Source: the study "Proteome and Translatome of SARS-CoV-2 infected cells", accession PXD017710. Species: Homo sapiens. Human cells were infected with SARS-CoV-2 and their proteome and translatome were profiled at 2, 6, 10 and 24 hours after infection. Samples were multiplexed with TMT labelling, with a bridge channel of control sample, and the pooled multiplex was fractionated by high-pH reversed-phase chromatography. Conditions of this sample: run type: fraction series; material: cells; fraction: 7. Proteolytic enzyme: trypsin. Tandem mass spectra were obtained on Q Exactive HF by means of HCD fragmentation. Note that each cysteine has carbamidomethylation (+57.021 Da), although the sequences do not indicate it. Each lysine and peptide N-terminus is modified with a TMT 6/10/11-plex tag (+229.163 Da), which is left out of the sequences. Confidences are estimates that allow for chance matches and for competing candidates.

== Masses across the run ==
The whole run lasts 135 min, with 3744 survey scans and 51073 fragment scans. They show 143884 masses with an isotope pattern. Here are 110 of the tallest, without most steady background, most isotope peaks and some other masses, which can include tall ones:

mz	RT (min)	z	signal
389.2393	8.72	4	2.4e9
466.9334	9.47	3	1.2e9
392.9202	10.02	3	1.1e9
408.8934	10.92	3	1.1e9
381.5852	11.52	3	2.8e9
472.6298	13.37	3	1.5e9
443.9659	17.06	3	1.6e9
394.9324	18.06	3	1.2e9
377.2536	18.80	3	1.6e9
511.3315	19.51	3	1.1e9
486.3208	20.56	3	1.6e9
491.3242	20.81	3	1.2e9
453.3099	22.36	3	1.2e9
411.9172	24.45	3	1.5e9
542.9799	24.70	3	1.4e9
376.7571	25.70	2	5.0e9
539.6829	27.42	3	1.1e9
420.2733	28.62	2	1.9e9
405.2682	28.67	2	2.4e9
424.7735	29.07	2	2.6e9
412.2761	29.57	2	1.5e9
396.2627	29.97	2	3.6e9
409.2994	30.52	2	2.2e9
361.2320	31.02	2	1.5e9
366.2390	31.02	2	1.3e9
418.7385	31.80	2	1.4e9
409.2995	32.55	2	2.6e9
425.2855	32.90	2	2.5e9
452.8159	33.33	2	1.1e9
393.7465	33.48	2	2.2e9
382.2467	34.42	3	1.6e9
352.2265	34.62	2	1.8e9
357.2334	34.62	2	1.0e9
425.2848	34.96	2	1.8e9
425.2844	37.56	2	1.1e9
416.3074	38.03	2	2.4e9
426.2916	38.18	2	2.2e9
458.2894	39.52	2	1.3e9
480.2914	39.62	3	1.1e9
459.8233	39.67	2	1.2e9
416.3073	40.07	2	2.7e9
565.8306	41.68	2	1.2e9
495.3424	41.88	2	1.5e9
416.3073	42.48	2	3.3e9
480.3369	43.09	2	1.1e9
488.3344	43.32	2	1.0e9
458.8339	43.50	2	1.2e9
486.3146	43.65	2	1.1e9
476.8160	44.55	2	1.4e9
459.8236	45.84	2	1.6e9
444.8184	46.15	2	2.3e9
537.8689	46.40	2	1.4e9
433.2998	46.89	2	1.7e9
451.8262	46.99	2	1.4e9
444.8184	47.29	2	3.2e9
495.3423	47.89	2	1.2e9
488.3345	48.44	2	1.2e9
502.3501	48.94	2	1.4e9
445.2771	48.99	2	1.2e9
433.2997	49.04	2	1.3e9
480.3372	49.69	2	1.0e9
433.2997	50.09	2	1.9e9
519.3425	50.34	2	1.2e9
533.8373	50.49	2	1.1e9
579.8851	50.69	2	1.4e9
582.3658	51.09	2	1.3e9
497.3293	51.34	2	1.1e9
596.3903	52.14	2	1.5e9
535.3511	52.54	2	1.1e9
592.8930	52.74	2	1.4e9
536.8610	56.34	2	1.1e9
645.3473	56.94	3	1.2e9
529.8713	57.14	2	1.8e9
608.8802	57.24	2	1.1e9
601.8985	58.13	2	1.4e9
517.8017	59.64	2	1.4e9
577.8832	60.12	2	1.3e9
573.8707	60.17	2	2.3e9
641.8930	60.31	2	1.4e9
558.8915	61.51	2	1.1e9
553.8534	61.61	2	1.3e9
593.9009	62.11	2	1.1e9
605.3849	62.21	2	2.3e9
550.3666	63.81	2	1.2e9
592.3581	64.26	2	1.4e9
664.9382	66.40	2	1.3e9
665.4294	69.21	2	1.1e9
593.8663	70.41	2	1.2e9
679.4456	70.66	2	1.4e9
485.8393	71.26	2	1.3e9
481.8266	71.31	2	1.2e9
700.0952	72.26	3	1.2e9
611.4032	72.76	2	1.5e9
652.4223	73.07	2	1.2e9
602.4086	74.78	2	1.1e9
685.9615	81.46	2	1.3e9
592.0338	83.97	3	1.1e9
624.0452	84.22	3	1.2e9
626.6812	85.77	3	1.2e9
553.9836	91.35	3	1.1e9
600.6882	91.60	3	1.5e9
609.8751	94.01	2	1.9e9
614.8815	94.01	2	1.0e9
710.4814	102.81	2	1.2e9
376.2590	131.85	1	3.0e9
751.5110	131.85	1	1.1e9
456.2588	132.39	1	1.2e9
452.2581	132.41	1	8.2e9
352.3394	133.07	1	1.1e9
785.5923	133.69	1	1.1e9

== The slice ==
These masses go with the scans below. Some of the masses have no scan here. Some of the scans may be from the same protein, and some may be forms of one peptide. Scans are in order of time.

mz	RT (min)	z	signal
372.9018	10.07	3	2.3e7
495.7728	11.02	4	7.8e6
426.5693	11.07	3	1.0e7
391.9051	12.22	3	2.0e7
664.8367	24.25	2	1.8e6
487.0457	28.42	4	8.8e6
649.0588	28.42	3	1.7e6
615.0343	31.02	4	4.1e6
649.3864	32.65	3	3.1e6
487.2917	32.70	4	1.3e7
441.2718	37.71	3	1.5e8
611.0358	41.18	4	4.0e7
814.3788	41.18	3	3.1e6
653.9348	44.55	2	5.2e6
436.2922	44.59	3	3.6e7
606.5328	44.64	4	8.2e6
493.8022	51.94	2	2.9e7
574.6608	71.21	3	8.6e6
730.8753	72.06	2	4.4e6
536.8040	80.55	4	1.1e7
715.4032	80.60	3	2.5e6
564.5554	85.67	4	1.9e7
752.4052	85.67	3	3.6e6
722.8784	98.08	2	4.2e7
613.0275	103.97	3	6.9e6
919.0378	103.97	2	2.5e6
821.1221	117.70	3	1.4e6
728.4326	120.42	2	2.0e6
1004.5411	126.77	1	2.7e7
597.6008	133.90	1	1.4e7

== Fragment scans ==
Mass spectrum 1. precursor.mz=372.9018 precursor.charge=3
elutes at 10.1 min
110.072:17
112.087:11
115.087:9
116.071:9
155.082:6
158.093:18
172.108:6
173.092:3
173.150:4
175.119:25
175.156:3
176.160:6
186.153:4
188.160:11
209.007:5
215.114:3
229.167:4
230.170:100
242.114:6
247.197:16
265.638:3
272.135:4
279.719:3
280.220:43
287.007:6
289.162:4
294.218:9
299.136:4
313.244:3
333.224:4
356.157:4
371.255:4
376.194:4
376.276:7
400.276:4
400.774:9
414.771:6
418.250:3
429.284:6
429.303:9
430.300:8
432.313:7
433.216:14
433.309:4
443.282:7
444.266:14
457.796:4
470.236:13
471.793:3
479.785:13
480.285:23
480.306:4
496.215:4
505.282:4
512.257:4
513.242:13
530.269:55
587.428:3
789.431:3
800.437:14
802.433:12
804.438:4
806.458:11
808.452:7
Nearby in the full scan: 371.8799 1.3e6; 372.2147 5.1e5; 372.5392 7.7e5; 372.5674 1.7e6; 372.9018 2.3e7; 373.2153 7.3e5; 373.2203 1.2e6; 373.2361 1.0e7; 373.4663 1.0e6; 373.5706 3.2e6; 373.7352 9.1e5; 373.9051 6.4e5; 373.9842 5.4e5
Proposed peptide: KPGSGGR
Match confidence: very high
From: Dr1-associated corepressor (DRAP1, Q14919)
Ion assignments: {"immonium R-NH3": 112.087, "y1-NH3": 158.093, "y1": 175.119, "y2-NH3": 215.114, "cleaved tag": 230.170, "int(PGS)": 242.114, "y6++": 265.638, "y3-NH3": 272.135, "y3": 289.162, "b1++": 294.218, "int(PGSG)": 299.136, "int(PGSGG)": 356.157, "b3++": 371.255, "y4": 376.194, "b4++": 414.771, "y5": 433.216, "b5++": 443.282, "b6++": 471.793, "y6-H2O": 512.257, "y6-NH3": 513.242, "y6": 530.269, "b1": 587.428}

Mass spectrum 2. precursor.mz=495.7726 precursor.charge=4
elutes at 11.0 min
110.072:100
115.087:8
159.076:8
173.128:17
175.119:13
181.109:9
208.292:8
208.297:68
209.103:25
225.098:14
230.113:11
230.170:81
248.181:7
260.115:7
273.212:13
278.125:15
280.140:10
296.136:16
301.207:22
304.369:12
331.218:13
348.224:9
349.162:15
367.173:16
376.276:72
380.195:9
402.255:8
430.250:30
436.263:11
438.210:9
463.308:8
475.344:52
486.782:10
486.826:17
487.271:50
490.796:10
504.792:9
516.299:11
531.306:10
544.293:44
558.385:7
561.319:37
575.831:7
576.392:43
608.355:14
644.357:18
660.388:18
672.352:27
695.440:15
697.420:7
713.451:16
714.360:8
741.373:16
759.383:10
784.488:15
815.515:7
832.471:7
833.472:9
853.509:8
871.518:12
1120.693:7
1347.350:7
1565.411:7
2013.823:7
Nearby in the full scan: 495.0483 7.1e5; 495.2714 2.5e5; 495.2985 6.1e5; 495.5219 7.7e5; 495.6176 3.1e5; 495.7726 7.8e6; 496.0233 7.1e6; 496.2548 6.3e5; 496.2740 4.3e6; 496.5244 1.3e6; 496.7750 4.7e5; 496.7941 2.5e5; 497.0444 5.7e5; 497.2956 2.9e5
Proposed peptide: AEGGQSAAAHSAHTVK
Match confidence: very high
From: Deubiquitinating protein VCPIP1 (VCPIP1, Q96JH7)
Ion assignments: {"immonium H": 110.072, "int(SA)": 159.076, "int(AH-CO)": 181.109, "int(AH)": 209.103, "int(HS)": 225.098, "int(SAA)": 230.113, "cleaved tag": 230.170, "a1": 273.212, "int(AHS-H2O)": 278.125, "int(AAH)": 280.140, "int(AHS)": 296.136, "b1": 301.207, "y4-H2O++": 348.224, "int(AAHS)": 367.173, "y1": 376.276, "a2": 402.255, "b2": 430.250, "y6++": 436.263, "y2": 475.344, "b3": 487.271, "y7++": 504.792, "a4": 516.299, "y8-H2O++": 531.306, "b4": 544.293, "y3-H2O": 558.385, "y9++": 575.831, "y3": 576.392, "a5": 644.357, "b5": 672.352, "y4-H2O": 695.440, "y4": 713.451, "b6-H2O": 741.373, "b6": 759.383, "y5": 784.488, "y6-H2O": 853.509, "y6": 871.518}

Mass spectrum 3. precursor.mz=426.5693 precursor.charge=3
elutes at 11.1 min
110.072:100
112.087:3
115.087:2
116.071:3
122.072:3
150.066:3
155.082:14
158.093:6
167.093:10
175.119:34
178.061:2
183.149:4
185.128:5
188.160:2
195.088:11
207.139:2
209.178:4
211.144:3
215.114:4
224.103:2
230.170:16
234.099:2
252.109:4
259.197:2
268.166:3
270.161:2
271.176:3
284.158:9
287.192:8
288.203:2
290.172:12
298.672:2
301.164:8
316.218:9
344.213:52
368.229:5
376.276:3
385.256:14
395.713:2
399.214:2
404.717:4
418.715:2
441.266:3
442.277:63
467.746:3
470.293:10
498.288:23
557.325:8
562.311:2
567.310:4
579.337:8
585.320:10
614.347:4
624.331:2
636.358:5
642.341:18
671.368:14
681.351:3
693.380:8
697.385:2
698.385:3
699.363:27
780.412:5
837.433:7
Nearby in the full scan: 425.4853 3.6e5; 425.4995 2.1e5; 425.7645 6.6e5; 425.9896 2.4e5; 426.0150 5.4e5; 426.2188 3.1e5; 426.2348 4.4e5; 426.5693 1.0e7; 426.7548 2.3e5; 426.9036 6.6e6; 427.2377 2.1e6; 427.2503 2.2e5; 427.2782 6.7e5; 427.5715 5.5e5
Proposed peptide: GGPGSGGHGPLR
Match confidence: very high
From: Zinc finger protein 687 (ZNF687, Q8N1G0)
Ion assignments: {"immonium H": 110.072, "immonium R-NH3": 112.087, "int(GP)": 155.082, "y1-NH3": 158.093, "int(GH-CO)": 167.093, "y1": 175.119, "int(PL-CO)": 183.149, "int(GH)": 195.088, "int(PL)": 211.144, "cleaved tag": 230.170, "int(GGH)": 252.109, "a1": 259.197, "int(GPL)": 268.166, "y2-NH3": 271.176, "b1": 287.192, "y2": 288.203, "y5++": 290.172, "a2": 316.218, "b2": 344.213, "y3-NH3": 368.229, "y3": 385.256, "b8++": 418.715, "b3": 441.266, "y4": 442.277, "y10++": 467.746, "a4": 470.293, "b4": 498.288, "a5": 557.325, "y5-NH3": 562.311, "b5-H2O": 567.310, "y5": 579.337, "b5": 585.320, "a6": 614.347, "b6-H2O": 624.331, "y6": 636.358, "b6": 642.341, "a7": 671.368, "b7-H2O": 681.351, "y7": 693.380, "b7": 699.363, "y8": 780.412, "y9": 837.433}

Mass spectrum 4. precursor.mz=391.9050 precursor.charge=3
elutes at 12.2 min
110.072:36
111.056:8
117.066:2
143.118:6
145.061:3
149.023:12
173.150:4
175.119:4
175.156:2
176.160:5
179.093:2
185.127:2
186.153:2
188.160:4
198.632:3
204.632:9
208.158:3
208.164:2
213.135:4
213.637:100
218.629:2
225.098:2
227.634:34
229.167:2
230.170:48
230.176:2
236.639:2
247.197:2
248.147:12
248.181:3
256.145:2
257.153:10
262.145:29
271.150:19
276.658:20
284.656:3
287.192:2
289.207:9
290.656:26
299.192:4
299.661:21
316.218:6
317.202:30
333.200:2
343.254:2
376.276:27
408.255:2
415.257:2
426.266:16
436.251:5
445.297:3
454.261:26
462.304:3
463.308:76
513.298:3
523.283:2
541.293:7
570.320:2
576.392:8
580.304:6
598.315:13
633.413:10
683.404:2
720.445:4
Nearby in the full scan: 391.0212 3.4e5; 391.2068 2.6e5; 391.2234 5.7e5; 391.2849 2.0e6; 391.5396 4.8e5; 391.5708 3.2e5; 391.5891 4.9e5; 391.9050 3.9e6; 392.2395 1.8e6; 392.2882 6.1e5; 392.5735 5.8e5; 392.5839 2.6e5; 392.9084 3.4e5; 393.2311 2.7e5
Proposed peptide: SHSGLSK
Match confidence: very high
From: DnaJ homolog subfamily C member 17 (DNAJC17, Q9NVM6)
Ion assignments: {"immonium H": 110.072, "int(SG-CO)": 117.066, "int(SG)": 145.061, "b2-H2O++": 218.629, "int(HS)": 225.098, "b2++": 227.634, "cleaved tag": 230.170, "b3-H2O++": 262.145, "b3++": 271.150, "a1": 289.207, "b4-H2O++": 290.656, "b4++": 299.661, "b1": 317.202, "y1": 376.276, "a2": 426.266, "b2-H2O": 436.251, "y2-H2O": 445.297, "b2": 454.261, "y2": 463.308, "a3": 513.298, "b3-H2O": 523.283, "b3": 541.293, "a4": 570.320, "y3": 576.392, "b4-H2O": 580.304, "b4": 598.315, "y4": 633.413, "y5": 720.445}

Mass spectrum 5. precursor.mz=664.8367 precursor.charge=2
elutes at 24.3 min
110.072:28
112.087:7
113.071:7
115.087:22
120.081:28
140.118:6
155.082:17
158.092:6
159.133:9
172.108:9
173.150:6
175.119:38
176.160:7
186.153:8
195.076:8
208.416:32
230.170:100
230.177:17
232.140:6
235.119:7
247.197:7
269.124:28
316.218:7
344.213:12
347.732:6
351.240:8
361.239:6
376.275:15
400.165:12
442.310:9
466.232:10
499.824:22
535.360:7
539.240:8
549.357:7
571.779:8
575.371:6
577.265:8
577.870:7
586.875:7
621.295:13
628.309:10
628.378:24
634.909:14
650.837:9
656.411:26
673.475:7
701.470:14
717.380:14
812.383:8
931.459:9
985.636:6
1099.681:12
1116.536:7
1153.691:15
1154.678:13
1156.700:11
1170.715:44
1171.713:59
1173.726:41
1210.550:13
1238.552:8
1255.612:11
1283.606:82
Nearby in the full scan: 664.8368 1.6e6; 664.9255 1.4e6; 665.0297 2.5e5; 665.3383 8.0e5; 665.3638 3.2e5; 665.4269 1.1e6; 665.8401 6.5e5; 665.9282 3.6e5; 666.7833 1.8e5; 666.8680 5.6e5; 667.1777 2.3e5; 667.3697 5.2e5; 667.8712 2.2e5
Proposed peptide: no confident match

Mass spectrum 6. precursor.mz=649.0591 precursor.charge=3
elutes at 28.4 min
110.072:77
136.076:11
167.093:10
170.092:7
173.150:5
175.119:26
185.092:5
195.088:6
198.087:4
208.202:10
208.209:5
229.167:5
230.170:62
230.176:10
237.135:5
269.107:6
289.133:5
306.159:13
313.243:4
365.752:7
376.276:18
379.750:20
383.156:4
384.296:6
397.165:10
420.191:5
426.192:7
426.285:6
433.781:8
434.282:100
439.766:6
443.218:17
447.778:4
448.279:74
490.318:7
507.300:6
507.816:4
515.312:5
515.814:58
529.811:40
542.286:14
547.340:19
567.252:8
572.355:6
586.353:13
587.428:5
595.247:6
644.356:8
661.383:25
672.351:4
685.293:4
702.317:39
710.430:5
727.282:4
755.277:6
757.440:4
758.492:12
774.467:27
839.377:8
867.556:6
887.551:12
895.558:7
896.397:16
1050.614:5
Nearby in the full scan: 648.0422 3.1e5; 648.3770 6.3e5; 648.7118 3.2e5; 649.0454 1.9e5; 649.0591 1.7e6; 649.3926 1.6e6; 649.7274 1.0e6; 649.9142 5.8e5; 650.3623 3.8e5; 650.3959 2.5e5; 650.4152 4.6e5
Proposed peptide: KGNHYILNGNK
Match confidence: very high
From: Isovaleryl-CoA dehydrogenase, mitochondrial (IVD, P26440)
Ion assignments: {"immonium H": 110.072, "immonium Y": 136.076, "cleaved tag": 230.170, "y1": 376.276, "b3++": 379.750, "b4-NH3++": 439.766, "b4++": 448.279, "y2": 490.318, "b5++": 529.811, "y3": 547.340, "b6++": 586.353, "b1": 587.428, "y4-NH3": 644.356, "y4": 661.383, "y5-NH3": 757.440, "b3": 758.492, "y5": 774.467, "a4": 867.556, "y6": 887.551, "b4": 895.558, "y7": 1050.614}

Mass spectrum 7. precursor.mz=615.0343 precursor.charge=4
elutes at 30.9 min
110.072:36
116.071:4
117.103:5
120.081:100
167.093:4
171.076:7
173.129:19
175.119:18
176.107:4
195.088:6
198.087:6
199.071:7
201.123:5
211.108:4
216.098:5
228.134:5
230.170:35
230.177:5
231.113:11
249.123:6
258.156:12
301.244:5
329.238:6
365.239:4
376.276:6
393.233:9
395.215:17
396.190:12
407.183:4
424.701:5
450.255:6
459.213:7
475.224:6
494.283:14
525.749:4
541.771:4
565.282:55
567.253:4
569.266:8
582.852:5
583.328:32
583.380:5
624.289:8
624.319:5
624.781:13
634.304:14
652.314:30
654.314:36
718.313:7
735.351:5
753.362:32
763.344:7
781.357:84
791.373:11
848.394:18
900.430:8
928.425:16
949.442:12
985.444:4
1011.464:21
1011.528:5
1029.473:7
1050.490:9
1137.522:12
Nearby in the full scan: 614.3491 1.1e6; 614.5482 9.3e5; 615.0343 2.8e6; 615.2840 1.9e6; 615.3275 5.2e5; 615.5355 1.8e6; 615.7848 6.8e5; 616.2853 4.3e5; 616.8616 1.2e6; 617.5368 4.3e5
Proposed peptide: YGDSEFTVQSTTGHCVHM(+15.99)R
Match confidence: very high
From: Heterogeneous nuclear ribonucleoprotein F (HNRNPF, P52597)
Ion assignments: {"immonium H": 110.072, "immonium F": 120.081, "int(GH-CO)": 167.093, "int(TV-CO)": 173.129, "y1": 175.119, "int(GH)": 195.088, "int(QS-H2O)": 198.087, "int(TV)": 201.123, "int(QS)": 216.098, "int(VQ)": 228.134, "cleaved tag": 230.170, "int(FT-H2O)": 231.113, "int(FT)": 249.123, "y2-CH4SO": 258.156, "a1": 365.239, "b1": 393.233, "y3-CH4SO": 395.215, "b2": 450.255, "y3": 459.213, "y4-CH4SO": 494.283, "b3": 565.282, "a4": 624.319, "b4-H2O": 634.304, "b4": 652.314, "y5-CH4SO": 654.314, "y5": 718.313, "a5": 753.362, "b5-H2O": 763.344, "b5": 781.357, "y6-CH4SO": 791.373, "y7-CH4SO": 848.394, "a6": 900.430, "b6": 928.425, "y8-CH4SO": 949.442, "b7-H2O": 1011.464, "b7": 1029.473, "y9-CH4SO": 1050.490, "y10-CH4SO": 1137.522}

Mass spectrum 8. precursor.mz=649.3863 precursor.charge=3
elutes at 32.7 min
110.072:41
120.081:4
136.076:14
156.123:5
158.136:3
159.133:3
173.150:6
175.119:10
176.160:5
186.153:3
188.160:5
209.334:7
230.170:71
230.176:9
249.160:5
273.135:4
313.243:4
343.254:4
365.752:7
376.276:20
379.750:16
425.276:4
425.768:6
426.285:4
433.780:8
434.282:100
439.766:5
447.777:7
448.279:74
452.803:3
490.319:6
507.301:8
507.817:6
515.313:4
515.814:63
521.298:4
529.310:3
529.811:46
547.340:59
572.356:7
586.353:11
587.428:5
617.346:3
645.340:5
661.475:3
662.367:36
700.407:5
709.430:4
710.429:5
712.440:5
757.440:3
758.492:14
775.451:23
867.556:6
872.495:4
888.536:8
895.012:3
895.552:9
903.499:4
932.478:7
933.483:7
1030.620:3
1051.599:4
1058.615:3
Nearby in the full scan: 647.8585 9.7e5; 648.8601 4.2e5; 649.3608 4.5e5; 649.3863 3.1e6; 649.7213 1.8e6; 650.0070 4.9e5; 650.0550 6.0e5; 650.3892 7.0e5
Against scan 6, the neutral mass is about 0.98 Da heavier. The peaks in common include scan 6's b3++, b4, b4++, b5++, b6++, y1, y2 and y3. Shifted by that mass: that scan's y4 to 662.367, y5 to 775.451, y6 to 888.536, y7 to 1051.599.
Proposed peptide: KGNHYILN(+0.98)GNK
Match confidence: very high
From: Isovaleryl-CoA dehydrogenase, mitochondrial (IVD, P26440)
Ion assignments: {"immonium H": 110.072, "immonium Y": 136.076, "cleaved tag": 230.170, "y1": 376.276, "b3++": 379.750, "b4-NH3++": 439.766, "b4++": 448.279, "y2": 490.319, "b5-NH3++": 521.298, "b5++": 529.811, "y3": 547.340, "b6++": 586.353, "b1": 587.428, "y4-NH3": 645.340, "y4": 662.367, "b8++": 700.407, "b3": 758.492, "y5": 775.451, "a4": 867.556, "y6": 888.536, "b4": 895.552, "a5": 1030.620, "y7": 1051.599, "b5": 1058.615}

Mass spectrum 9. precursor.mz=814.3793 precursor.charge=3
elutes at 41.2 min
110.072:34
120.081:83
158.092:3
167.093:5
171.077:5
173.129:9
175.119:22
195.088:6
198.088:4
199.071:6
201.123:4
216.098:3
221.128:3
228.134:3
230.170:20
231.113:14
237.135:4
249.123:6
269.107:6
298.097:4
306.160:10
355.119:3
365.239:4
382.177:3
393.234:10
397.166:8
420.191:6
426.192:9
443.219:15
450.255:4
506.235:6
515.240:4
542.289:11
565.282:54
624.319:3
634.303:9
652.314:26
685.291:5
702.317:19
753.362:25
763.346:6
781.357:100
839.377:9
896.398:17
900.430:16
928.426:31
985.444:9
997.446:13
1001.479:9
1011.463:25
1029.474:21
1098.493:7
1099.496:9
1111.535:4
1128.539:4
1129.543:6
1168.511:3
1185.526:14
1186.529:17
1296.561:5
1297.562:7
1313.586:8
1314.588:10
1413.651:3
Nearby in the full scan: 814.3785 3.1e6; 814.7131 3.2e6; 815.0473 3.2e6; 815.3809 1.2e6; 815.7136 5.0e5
Compared with scan 7, the neutral mass is about 15.99 Da lighter. Shared peaks include scan 7's b1, b2, b3, b4, b5, b6, b7 and y1. Moved by the same mass: that scan's y3 to 443.219, y5 to 702.317.
Proposed peptide: YGDSEFTVQSTTGHCVHMR
Match confidence: very high
From: Heterogeneous nuclear ribonucleoprotein F (HNRNPF, P52597)
Ion assignments: {"immonium H": 110.072, "immonium F": 120.081, "y1-NH3": 158.092, "int(GH-CO)": 167.093, "int(TV-CO)": 173.129, "y1": 175.119, "int(GH)": 195.088, "int(QS-H2O)": 198.088, "int(TV)": 201.123, "int(QS)": 216.098, "int(FT-CO)": 221.128, "int(VQ)": 228.134, "cleaved tag": 230.170, "int(FT-H2O)": 231.113, "int(VH)": 237.135, "int(FT)": 249.123, "int(HM)": 269.107, "int(HC)": 298.097, "y2": 306.160, "int(GHC)": 355.119, "a1": 365.239, "b1": 393.234, "int(HCV)": 397.166, "y6++": 420.191, "y3-NH3": 426.192, "y3": 443.219, "b2": 450.255, "y4": 542.289, "b3": 565.282, "a4": 624.319, "b4-H2O": 634.303, "b4": 652.314, "y5-NH3": 685.291, "y5": 702.317, "a5": 753.362, "b5-H2O": 763.346, "b5": 781.357, "y6": 839.377, "y7": 896.398, "a6": 900.430, "b6": 928.426, "y8": 997.446, "a7": 1001.479, "b7-H2O": 1011.463, "b7": 1029.474, "y9": 1098.493, "y9 isotope": 1099.496, "b8": 1128.539, "b8 isotope": 1129.543, "y10": 1185.526, "y10 isotope": 1186.529, "y11-NH3": 1296.561, "y11-NH3 isotope": 1297.562, "y11": 1313.586, "y11 isotope": 1314.588}

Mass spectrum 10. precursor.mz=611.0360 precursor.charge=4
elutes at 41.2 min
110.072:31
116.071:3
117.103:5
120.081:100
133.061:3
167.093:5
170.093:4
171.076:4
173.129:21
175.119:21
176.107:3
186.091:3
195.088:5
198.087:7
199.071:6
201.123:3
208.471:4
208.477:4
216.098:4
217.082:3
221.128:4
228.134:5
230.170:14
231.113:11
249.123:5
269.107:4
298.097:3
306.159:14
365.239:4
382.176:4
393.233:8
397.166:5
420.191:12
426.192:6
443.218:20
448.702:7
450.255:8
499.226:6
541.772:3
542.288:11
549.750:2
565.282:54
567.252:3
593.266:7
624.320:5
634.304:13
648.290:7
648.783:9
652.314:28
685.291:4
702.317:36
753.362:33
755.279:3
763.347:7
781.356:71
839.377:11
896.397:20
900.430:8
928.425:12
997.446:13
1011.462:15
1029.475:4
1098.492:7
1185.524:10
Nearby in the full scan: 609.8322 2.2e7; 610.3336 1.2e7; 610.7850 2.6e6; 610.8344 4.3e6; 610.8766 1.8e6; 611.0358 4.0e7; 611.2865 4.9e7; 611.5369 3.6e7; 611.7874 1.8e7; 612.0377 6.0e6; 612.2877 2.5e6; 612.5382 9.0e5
Same neutral mass as scan 9, at another charge and at about the same time. Shared peaks include scan 9's y4, y5, y6, y6++, y7, y8, y9 and y10.
Proposed peptide: YGDSEFTVQSTTGHCVHMR
Match confidence: very high
From: Heterogeneous nuclear ribonucleoprotein F (HNRNPF, P52597)
Ion assignments: {"immonium H": 110.072, "immonium F": 120.081, "int(GH-CO)": 167.093, "int(TV-CO)": 173.129, "y1": 175.119, "int(GH)": 195.088, "int(QS-H2O)": 198.087, "int(SE-H2O)": 199.071, "int(TV)": 201.123, "int(QS)": 216.098, "int(SE)": 217.082, "int(FT-CO)": 221.128, "int(VQ)": 228.134, "cleaved tag": 230.170, "int(FT-H2O)": 231.113, "int(FT)": 249.123, "int(HM)": 269.107, "int(HC)": 298.097, "y2": 306.159, "a1": 365.239, "b1": 393.233, "int(HCV)": 397.166, "y6++": 420.191, "y3-NH3": 426.192, "y3": 443.218, "y7++": 448.702, "b2": 450.255, "y8++": 499.226, "y4": 542.288, "y9++": 549.750, "b3": 565.282, "y10++": 593.266, "a4": 624.320, "b4-H2O": 634.304, "y11-H2O++": 648.290, "y11-NH3++": 648.783, "b4": 652.314, "y5-NH3": 685.291, "y5": 702.317, "a5": 753.362, "b5-H2O": 763.347, "b5": 781.356, "y6": 839.377, "y7": 896.397, "a6": 900.430, "b6": 928.425, "y8": 997.446, "b7-H2O": 1011.462, "b7": 1029.475, "y9": 1098.492, "y10": 1185.524}

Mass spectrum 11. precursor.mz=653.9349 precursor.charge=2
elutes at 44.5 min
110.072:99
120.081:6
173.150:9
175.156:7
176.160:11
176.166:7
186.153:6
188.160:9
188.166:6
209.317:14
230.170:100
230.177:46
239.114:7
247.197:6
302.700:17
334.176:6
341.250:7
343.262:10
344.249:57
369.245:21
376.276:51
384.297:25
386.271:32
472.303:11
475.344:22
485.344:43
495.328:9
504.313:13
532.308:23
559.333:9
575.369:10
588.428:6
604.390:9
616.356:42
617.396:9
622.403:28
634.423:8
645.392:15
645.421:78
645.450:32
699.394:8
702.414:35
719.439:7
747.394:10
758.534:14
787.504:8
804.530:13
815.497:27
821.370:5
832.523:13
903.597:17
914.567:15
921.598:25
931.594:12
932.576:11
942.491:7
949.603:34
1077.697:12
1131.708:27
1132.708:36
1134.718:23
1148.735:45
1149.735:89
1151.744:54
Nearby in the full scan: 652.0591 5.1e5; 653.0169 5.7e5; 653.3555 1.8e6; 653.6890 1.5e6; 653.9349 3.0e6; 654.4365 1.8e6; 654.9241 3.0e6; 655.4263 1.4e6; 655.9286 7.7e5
Proposed peptide: RYIGIVK
Match confidence: very high
From: Heterogeneous nuclear ribonucleoprotein F (HNRNPF, P52597)
Ion assignments: {"cleaved tag": 230.170, "int(YIG)": 334.176, "y1": 376.276, "b1": 386.271, "y2": 475.344, "b2-NH3": 532.308, "y3": 588.428, "a3": 634.423, "b3-NH3": 645.392, "prec-NH3++": 645.421, "y4": 645.450, "b4-NH3": 702.414, "b4": 719.439, "y5": 758.534, "a5": 804.530, "b5-NH3": 815.497, "b5": 832.523, "a6": 903.597, "b6-NH3": 914.567, "y6": 921.598, "b6": 931.594}

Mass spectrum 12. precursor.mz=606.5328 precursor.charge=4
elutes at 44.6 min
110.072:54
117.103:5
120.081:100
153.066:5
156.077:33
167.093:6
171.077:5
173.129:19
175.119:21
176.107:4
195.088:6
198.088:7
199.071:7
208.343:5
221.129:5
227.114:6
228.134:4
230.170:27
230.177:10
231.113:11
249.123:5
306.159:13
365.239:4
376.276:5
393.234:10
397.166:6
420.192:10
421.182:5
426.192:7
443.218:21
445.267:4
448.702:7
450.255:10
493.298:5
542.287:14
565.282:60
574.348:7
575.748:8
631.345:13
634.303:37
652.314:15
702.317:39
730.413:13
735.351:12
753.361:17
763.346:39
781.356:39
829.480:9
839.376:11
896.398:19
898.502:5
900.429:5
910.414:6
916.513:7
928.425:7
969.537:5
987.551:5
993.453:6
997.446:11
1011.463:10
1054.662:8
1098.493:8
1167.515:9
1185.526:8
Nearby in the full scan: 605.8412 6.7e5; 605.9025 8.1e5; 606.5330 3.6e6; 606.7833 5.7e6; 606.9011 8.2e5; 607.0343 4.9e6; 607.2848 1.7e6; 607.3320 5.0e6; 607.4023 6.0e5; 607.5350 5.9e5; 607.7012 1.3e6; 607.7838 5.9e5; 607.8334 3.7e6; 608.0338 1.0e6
Proposed peptide: no peptide assigned

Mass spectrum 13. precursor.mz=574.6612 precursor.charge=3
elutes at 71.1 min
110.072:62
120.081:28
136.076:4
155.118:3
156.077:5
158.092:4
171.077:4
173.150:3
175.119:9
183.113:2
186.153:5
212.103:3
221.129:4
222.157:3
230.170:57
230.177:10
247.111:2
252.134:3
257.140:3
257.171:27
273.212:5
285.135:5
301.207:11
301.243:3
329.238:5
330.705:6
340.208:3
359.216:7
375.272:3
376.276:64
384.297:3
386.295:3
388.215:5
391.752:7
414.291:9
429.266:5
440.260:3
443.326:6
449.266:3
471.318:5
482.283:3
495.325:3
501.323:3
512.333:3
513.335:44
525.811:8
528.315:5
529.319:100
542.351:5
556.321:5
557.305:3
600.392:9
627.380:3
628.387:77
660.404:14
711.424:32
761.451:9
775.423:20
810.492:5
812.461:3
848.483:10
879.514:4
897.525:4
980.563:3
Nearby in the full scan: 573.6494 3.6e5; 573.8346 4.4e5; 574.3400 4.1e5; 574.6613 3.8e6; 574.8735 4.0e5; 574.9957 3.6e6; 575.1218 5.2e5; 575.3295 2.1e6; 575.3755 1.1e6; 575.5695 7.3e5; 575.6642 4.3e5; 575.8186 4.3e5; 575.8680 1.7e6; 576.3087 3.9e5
Proposed peptide: ALDVM(+15.99)VSTFHK
Match confidence: very high
From: Protein S100-A4 (S100A4, P26447)
Ion assignments: {"immonium H": 110.072, "immonium F": 120.081, "cleaved tag": 230.170, "int(VM(+15.99))": 247.111, "int(FH-CO)": 257.140, "y2++": 257.171, "a1": 273.212, "int(FH)": 285.135, "b1": 301.207, "y3++": 330.705, "y1": 376.276, "a2": 386.295, "b2": 414.291, "y2-H2O": 495.325, "a3": 501.323, "y2": 513.335, "b3": 529.319, "a4": 600.392, "b4": 628.387, "y3": 660.404, "b5-CH4SO": 711.424, "y4": 761.451, "b5": 775.423, "b6-CH4SO": 810.492, "y5": 848.483, "b7-CH4SO": 897.525}

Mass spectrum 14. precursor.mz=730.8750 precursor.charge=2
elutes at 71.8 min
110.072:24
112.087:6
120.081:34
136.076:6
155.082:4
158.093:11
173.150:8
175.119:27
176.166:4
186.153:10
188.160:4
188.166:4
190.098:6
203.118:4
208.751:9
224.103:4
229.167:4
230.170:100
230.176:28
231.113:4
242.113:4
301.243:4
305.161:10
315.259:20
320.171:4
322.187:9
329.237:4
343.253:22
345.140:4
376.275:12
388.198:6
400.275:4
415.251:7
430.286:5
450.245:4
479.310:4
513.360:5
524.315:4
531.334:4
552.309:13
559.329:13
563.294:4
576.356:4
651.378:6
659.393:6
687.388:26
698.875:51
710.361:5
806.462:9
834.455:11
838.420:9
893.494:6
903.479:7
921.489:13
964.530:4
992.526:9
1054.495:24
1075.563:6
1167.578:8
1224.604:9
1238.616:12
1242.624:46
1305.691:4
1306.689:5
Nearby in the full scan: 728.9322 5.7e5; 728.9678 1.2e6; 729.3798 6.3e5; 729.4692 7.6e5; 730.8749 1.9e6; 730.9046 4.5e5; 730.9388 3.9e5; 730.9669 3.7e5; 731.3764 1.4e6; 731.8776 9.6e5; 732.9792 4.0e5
Proposed peptide: ISEQFSAM(+15.99)FR
Match confidence: very high
From: Tubulin beta-6 chain (TUBB6, Q9BUF5)
Ion assignments: {"immonium R-NH3": 112.087, "immonium F": 120.081, "y1-NH3": 158.093, "y1": 175.119, "cleaved tag": 230.170, "y2-NH3": 305.161, "a1": 315.259, "y2": 322.187, "b1": 343.253, "int(SEQ)": 345.140, "b2": 430.286, "a3": 531.334, "b3": 559.329, "y5-CH4SO": 563.294, "a4": 659.393, "b4": 687.388, "prec-CH4SO++": 698.875, "y6-CH4SO": 710.361, "a5": 806.462, "b5": 834.455, "y7-CH4SO": 838.420, "a6": 893.494, "b6-H2O": 903.479, "b6": 921.489, "a7": 964.530, "b7": 992.526, "y9-CH4SO": 1054.495, "b8-CH4SO": 1075.563}

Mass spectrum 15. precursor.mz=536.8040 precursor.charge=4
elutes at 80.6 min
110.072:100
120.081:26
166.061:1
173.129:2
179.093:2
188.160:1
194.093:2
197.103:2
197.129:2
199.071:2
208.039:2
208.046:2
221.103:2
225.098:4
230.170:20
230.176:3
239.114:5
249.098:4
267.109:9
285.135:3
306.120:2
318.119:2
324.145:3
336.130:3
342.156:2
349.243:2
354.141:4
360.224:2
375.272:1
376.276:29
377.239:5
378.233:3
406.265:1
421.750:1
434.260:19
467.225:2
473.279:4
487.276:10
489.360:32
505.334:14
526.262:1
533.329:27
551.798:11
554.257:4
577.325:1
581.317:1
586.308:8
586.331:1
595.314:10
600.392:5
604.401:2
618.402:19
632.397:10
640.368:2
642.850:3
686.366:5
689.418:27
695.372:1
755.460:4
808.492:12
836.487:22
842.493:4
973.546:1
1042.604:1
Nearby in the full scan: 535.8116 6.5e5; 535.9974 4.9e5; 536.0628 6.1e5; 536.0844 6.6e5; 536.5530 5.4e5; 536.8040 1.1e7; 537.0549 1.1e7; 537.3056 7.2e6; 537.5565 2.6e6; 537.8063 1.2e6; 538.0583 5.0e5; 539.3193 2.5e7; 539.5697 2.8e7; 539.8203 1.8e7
Proposed peptide: FGVVGFHESLSHELK
Match confidence: very high
From: Retinol dehydrogenase 10 (RDH10, Q8IZV5)
Ion assignments: {"immonium H": 110.072, "immonium F": 120.081, "int(SH-CO)": 197.103, "int(SH)": 225.098, "cleaved tag": 230.170, "int(HE-CO)": 239.114, "int(HE-H2O)": 249.098, "int(HE)": 267.109, "int(FH)": 285.135, "int(HES-H2O)": 336.130, "int(GFH)": 342.156, "a1": 349.243, "int(HES)": 354.141, "y1": 376.276, "b1": 377.239, "y4++": 378.233, "a2": 406.265, "y5++": 421.750, "b2": 434.260, "int(HESL)": 467.225, "b7++": 487.276, "y2": 489.360, "a3": 505.334, "b3": 533.329, "b8++": 551.798, "y8-H2O++": 577.325, "b9-H2O++": 586.308, "y8++": 586.331, "b9++": 595.314, "y3-H2O": 600.392, "a4": 604.401, "y3": 618.402, "b4": 632.397, "b10-H2O++": 642.850, "b11-H2O++": 686.366, "b5": 689.418, "b11++": 695.372, "y4": 755.460, "a6": 808.492, "b6": 836.487, "y5": 842.493, "b7": 973.546, "y7": 1042.604}

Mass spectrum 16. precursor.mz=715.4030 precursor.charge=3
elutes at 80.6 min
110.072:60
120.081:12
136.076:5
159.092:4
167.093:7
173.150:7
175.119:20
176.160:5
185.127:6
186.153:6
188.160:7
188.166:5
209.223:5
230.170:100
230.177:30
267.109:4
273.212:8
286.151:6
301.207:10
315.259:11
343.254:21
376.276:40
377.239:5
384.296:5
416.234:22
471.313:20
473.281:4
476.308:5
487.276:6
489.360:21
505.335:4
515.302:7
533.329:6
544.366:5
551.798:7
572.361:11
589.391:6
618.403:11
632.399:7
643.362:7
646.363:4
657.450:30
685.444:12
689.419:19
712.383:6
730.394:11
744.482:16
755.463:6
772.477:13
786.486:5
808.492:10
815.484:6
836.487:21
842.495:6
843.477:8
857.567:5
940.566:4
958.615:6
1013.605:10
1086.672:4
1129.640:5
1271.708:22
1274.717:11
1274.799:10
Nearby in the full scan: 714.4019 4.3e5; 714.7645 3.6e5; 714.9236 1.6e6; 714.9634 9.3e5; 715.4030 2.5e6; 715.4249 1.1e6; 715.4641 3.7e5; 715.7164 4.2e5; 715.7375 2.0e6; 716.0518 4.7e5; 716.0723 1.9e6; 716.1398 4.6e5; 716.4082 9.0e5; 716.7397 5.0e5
The same neutral mass as scan 15, in a different charge state and at about the same time. Recurring here: scan 15's b6, b7++, b8++, y1, y2, y3, y4 and y5.
Proposed peptide: FGVVGFHESLSHELK
Match confidence: very high
From: Retinol dehydrogenase 10 (RDH10, Q8IZV5)
Ion assignments: {"immonium H": 110.072, "immonium F": 120.081, "cleaved tag": 230.170, "y1": 376.276, "b1": 377.239, "b7++": 487.276, "y2": 489.360, "a3": 505.335, "b3": 533.329, "b8++": 551.798, "y3": 618.403, "b4": 632.399, "b5": 689.419, "y4": 755.463, "a6": 808.492, "b6": 836.487, "y5": 842.495}

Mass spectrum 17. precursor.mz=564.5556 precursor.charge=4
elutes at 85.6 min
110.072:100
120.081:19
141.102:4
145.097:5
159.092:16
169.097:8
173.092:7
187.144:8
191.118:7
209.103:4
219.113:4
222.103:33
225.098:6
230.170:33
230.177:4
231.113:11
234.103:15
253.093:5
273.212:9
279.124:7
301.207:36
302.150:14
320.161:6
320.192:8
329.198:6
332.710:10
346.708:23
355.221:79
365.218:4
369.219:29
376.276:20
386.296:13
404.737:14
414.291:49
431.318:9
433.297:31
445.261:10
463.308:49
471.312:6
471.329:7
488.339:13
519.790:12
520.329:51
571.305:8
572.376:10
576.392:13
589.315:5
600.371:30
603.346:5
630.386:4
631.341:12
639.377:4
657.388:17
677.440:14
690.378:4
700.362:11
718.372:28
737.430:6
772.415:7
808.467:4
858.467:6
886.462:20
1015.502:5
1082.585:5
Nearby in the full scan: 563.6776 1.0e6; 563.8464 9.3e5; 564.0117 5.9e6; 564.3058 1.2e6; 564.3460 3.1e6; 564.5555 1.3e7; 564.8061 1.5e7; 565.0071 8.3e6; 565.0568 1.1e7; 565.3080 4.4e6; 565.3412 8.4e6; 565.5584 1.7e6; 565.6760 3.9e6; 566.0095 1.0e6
Proposed peptide: AIWHAFTALDQDHSGK
Match confidence: very high
From: Switch-associated protein 70 (SWAP70, Q9UH65)
Ion assignments: {"immonium H": 110.072, "immonium F": 120.081, "int(TA-CO)": 145.097, "immonium W": 159.092, "int(TA)": 173.092, "int(AF-CO)": 191.118, "int(HA)": 209.103, "int(AF)": 219.113, "int(HS)": 225.098, "cleaved tag": 230.170, "int(DH)": 253.093, "a1": 273.212, "b1": 301.207, "int(AFT-H2O)": 302.150, "int(AFT)": 320.161, "y4-H2O++": 320.192, "y4++": 329.198, "b4++": 369.219, "y1": 376.276, "a2": 386.296, "b5++": 404.737, "b2": 414.291, "y2": 433.297, "b7-H2O++": 519.790, "y3": 520.329, "a3": 572.376, "b3": 600.371, "y4-H2O": 639.377, "y4": 657.388, "b4": 737.430, "y5": 772.415, "b5": 808.467, "y7": 1015.502}

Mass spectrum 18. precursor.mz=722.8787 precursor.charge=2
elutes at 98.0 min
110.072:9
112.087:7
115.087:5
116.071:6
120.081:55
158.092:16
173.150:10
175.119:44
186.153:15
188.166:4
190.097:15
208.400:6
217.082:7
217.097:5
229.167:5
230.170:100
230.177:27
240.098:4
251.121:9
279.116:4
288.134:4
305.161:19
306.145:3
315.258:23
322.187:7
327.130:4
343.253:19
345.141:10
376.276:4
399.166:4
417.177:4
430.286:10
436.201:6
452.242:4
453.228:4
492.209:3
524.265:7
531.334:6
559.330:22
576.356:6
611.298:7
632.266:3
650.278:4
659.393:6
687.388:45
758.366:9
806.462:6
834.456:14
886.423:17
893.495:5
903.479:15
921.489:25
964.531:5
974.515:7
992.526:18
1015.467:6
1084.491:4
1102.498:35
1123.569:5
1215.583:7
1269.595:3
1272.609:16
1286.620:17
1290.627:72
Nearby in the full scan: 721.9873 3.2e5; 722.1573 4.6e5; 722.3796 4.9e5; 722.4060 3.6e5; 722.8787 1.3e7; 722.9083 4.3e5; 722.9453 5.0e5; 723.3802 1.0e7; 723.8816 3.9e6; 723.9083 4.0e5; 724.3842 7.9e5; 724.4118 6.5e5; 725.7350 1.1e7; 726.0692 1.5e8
Compared with scan 14, the neutral mass is about 15.99 Da lighter. Shared peaks include scan 14's b2, b3, b4, b5, b6, b7, y1 and y2.
Proposed peptide: ISEQFSAMFR
Match confidence: very high
From: Tubulin beta-6 chain (TUBB6, Q9BUF5)
Ion assignments: {"immonium R-NH3": 112.087, "immonium F": 120.081, "y1-NH3": 158.092, "y1": 175.119, "int(SE)": 217.082, "cleaved tag": 230.170, "int(MF-CO)": 251.121, "int(MF)": 279.116, "int(FSA-H2O)": 288.134, "y2-NH3": 305.161, "int(FSA)": 306.145, "a1": 315.258, "y2": 322.187, "int(SEQ-H2O)": 327.130, "b1": 343.253, "int(SEQ)": 345.141, "b2": 430.286, "y3-NH3": 436.201, "y3": 453.228, "int(SEQF)": 492.209, "y4": 524.265, "a3": 531.334, "b3": 559.330, "y5": 611.298, "a4": 659.393, "b4": 687.388, "y6": 758.366, "a5": 806.462, "b5": 834.456, "y7": 886.423, "a6": 893.495, "b6-H2O": 903.479, "b6": 921.489, "a7": 964.531, "b7-H2O": 974.515, "b7": 992.526, "y8": 1015.467, "y9-H2O": 1084.491, "y9": 1102.498, "b8": 1123.569}

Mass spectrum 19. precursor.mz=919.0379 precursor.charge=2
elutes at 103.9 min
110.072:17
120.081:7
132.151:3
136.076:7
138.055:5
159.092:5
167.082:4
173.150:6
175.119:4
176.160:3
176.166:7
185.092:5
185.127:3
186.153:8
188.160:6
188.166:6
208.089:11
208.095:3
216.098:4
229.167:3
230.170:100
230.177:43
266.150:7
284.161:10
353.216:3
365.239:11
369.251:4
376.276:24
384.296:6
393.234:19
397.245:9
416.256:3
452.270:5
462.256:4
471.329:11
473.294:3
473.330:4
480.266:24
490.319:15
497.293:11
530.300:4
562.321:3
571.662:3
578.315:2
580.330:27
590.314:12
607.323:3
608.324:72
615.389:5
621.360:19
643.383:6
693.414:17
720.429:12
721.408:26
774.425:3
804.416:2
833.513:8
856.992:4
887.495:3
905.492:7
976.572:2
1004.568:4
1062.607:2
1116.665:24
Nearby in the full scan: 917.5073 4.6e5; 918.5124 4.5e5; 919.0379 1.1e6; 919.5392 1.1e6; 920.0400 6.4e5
Proposed peptide: YSQIPSVLVMNK
Match confidence: very high
From: GTPase Era, mitochondrial (ERAL1, O75616)
Ion assignments: {"immonium Y": 136.076, "int(PS-H2O)": 167.082, "int(PS)": 185.092, "int(SQ)": 216.098, "cleaved tag": 230.170, "int(PSV-H2O)": 266.150, "int(PSV)": 284.161, "a1": 365.239, "y1": 376.276, "b1": 393.234, "int(IPSV)": 397.245, "a2": 452.270, "b2-H2O": 462.256, "y2-NH3": 473.294, "b2": 480.266, "y2": 490.319, "a3": 580.330, "b3-H2O": 590.314, "b3": 608.324, "y3": 621.360, "a4": 693.414, "y4": 720.429, "b4": 721.408, "y5": 833.513, "b6": 905.492, "a7": 976.572, "b7": 1004.568, "y8": 1116.665}

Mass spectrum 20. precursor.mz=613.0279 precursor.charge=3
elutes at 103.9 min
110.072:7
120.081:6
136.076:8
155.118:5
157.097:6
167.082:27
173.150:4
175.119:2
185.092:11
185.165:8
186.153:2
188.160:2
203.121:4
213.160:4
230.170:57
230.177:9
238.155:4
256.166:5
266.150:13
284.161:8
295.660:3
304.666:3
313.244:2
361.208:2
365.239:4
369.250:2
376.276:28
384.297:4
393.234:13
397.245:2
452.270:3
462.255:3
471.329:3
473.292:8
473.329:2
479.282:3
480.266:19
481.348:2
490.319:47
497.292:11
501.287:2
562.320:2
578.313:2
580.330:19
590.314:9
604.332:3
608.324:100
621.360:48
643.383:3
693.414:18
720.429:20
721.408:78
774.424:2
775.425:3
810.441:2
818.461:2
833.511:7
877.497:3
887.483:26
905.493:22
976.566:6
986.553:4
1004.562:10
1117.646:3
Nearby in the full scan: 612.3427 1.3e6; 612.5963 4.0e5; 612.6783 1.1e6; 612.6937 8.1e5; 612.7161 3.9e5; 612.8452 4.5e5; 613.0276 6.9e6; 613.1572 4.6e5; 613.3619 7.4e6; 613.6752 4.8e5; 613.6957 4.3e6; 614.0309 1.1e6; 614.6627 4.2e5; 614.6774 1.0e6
Same neutral mass as scan 19, in a different charge state and at about the same time. Recurring here: scan 19's b4, b6, b7, y1, y2, y3, y4 and y5.
Proposed peptide: YSQIPSVLVMNK
Match confidence: very high
From: GTPase Era, mitochondrial (ERAL1, O75616)
Ion assignments: {"immonium Y": 136.076, "int(PS-CO)": 157.097, "int(PS-H2O)": 167.082, "int(PS)": 185.092, "int(VL-CO)": 185.165, "int(VL)": 213.160, "cleaved tag": 230.170, "int(PSV-H2O)": 266.150, "int(PSV)": 284.161, "a1": 365.239, "y1": 376.276, "b1": 393.234, "int(IPSV)": 397.245, "a2": 452.270, "b2-H2O": 462.255, "y2-NH3": 473.292, "b2": 480.266, "y2": 490.319, "a3": 580.330, "b3-H2O": 590.314, "y3-NH3": 604.332, "b3": 608.324, "y3": 621.360, "a4": 693.414, "y4": 720.429, "b4": 721.408, "b5": 818.461, "y5": 833.511, "a6": 877.497, "b6-H2O": 887.483, "b6": 905.493, "a7": 976.566, "b7-H2O": 986.553, "b7": 1004.562, "b8": 1117.646}

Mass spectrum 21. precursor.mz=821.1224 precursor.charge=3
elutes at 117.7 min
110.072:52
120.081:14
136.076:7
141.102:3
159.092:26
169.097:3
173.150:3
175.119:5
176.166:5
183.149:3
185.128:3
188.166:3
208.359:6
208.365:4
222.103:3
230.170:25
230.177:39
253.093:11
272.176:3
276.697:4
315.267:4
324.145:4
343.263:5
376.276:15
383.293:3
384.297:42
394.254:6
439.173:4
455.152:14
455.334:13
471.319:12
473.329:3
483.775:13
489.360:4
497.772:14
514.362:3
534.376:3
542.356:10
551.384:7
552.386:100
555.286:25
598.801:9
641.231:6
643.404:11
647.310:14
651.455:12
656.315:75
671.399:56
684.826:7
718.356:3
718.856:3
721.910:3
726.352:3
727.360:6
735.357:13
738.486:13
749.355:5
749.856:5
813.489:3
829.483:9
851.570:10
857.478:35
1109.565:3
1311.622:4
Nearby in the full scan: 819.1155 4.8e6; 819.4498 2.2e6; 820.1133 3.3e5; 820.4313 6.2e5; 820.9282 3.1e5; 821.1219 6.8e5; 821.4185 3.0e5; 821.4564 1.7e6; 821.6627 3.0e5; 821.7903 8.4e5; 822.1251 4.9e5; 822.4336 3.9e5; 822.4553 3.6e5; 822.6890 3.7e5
Proposed peptide: no reliable match

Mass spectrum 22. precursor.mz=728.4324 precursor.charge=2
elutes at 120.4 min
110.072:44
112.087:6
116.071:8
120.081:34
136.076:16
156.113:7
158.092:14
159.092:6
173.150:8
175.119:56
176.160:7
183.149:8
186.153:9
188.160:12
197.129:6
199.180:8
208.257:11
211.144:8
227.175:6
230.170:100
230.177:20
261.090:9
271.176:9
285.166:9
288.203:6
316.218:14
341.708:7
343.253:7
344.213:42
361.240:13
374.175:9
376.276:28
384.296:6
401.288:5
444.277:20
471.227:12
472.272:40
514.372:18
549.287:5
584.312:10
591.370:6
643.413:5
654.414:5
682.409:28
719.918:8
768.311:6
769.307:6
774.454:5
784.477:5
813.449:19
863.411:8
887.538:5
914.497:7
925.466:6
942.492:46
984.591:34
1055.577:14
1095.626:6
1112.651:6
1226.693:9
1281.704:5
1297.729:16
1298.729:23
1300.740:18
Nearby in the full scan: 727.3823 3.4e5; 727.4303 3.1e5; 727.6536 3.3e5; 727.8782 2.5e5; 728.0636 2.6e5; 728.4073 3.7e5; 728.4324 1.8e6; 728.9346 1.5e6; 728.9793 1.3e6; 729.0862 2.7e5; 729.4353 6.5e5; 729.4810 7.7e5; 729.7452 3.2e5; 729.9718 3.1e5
Proposed peptide: NQPLMELLLR
Match confidence: very high
From: NF-kappa-B inhibitor epsilon (NFKBIE, O00221)
Ion assignments: {"immonium R-NH3": 112.087, "y1-NH3": 158.092, "y1": 175.119, "int(PL-CO)": 183.149, "int(LL-CO)": 199.180, "int(PL)": 211.144, "int(LL)": 227.175, "cleaved tag": 230.170, "int(ME)": 261.090, "y2-NH3": 271.176, "y2": 288.203, "a1": 316.218, "b1": 344.213, "int(LME)": 374.175, "y3": 401.288, "y7++": 444.277, "int(PLME)": 471.227, "b2": 472.272, "y4": 514.372, "int(PLMEL)": 584.312, "y5": 643.413, "a4": 654.414, "b4": 682.409, "prec-NH3++": 719.918, "y6": 774.454, "b5": 813.449, "y7": 887.538, "a6": 914.497, "b6-NH3": 925.466, "b6": 942.492, "y8": 984.591, "b7": 1055.577, "y9-NH3": 1095.626, "y9": 1112.651}

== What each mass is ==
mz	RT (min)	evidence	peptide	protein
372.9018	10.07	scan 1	KPGSGGR	DRAP1
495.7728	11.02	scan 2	AEGGQSAAAHSAHTVK	VCPIP1
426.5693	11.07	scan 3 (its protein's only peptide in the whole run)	GGPGSGGHGPLR	ZNF687 (rests on one peptide)
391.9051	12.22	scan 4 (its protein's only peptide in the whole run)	SHSGLSK	DNAJC17 (rests on one peptide)
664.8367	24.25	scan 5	unknown	-
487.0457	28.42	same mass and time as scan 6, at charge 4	KGNHYILNGNK	IVD
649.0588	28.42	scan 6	KGNHYILNGNK	IVD
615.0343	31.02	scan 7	YGDSEFTVQSTTGHCVHM(+15.99)R	HNRNPF
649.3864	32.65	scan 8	KGNHYILN(+0.98)GNK	IVD
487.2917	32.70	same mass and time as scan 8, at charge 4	KGNHYILN(+0.98)GNK	IVD
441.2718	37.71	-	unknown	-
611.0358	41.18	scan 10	YGDSEFTVQSTTGHCVHMR	HNRNPF
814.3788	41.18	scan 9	YGDSEFTVQSTTGHCVHMR	HNRNPF
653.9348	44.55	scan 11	RYIGIVK	HNRNPF
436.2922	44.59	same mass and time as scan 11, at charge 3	RYIGIVK	HNRNPF
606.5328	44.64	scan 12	unknown	-
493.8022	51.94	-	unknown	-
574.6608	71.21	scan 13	ALDVM(+15.99)VSTFHK	S100A4
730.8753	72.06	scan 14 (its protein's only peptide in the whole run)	ISEQFSAM(+15.99)FR	TUBB6 (rests on one peptide)
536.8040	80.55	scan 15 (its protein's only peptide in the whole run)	FGVVGFHESLSHELK	RDH10 (rests on one peptide)
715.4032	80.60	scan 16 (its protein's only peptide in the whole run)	FGVVGFHESLSHELK	RDH10 (rests on one peptide)
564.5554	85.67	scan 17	AIWHAFTALDQDHSGK	SWAP70
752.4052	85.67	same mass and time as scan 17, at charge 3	AIWHAFTALDQDHSGK	SWAP70
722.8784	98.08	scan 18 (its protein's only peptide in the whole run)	ISEQFSAMFR	TUBB6 (rests on one peptide)
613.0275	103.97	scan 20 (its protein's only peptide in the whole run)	YSQIPSVLVMNK	ERAL1 (rests on one peptide)
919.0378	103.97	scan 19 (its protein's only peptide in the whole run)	YSQIPSVLVMNK	ERAL1 (rests on one peptide)
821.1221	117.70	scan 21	unknown	-
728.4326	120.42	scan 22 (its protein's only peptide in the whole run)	NQPLMELLLR	NFKBIE (rests on one peptide)
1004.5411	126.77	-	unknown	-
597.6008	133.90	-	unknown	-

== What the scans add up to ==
- Scans 7, 9, 10 and 11: 2 peptides of Heterogeneous nuclear ribonucleoprotein F (HNRNPF, P52597). These scans cover residues 218-224 and 276-294 of its 415 residues.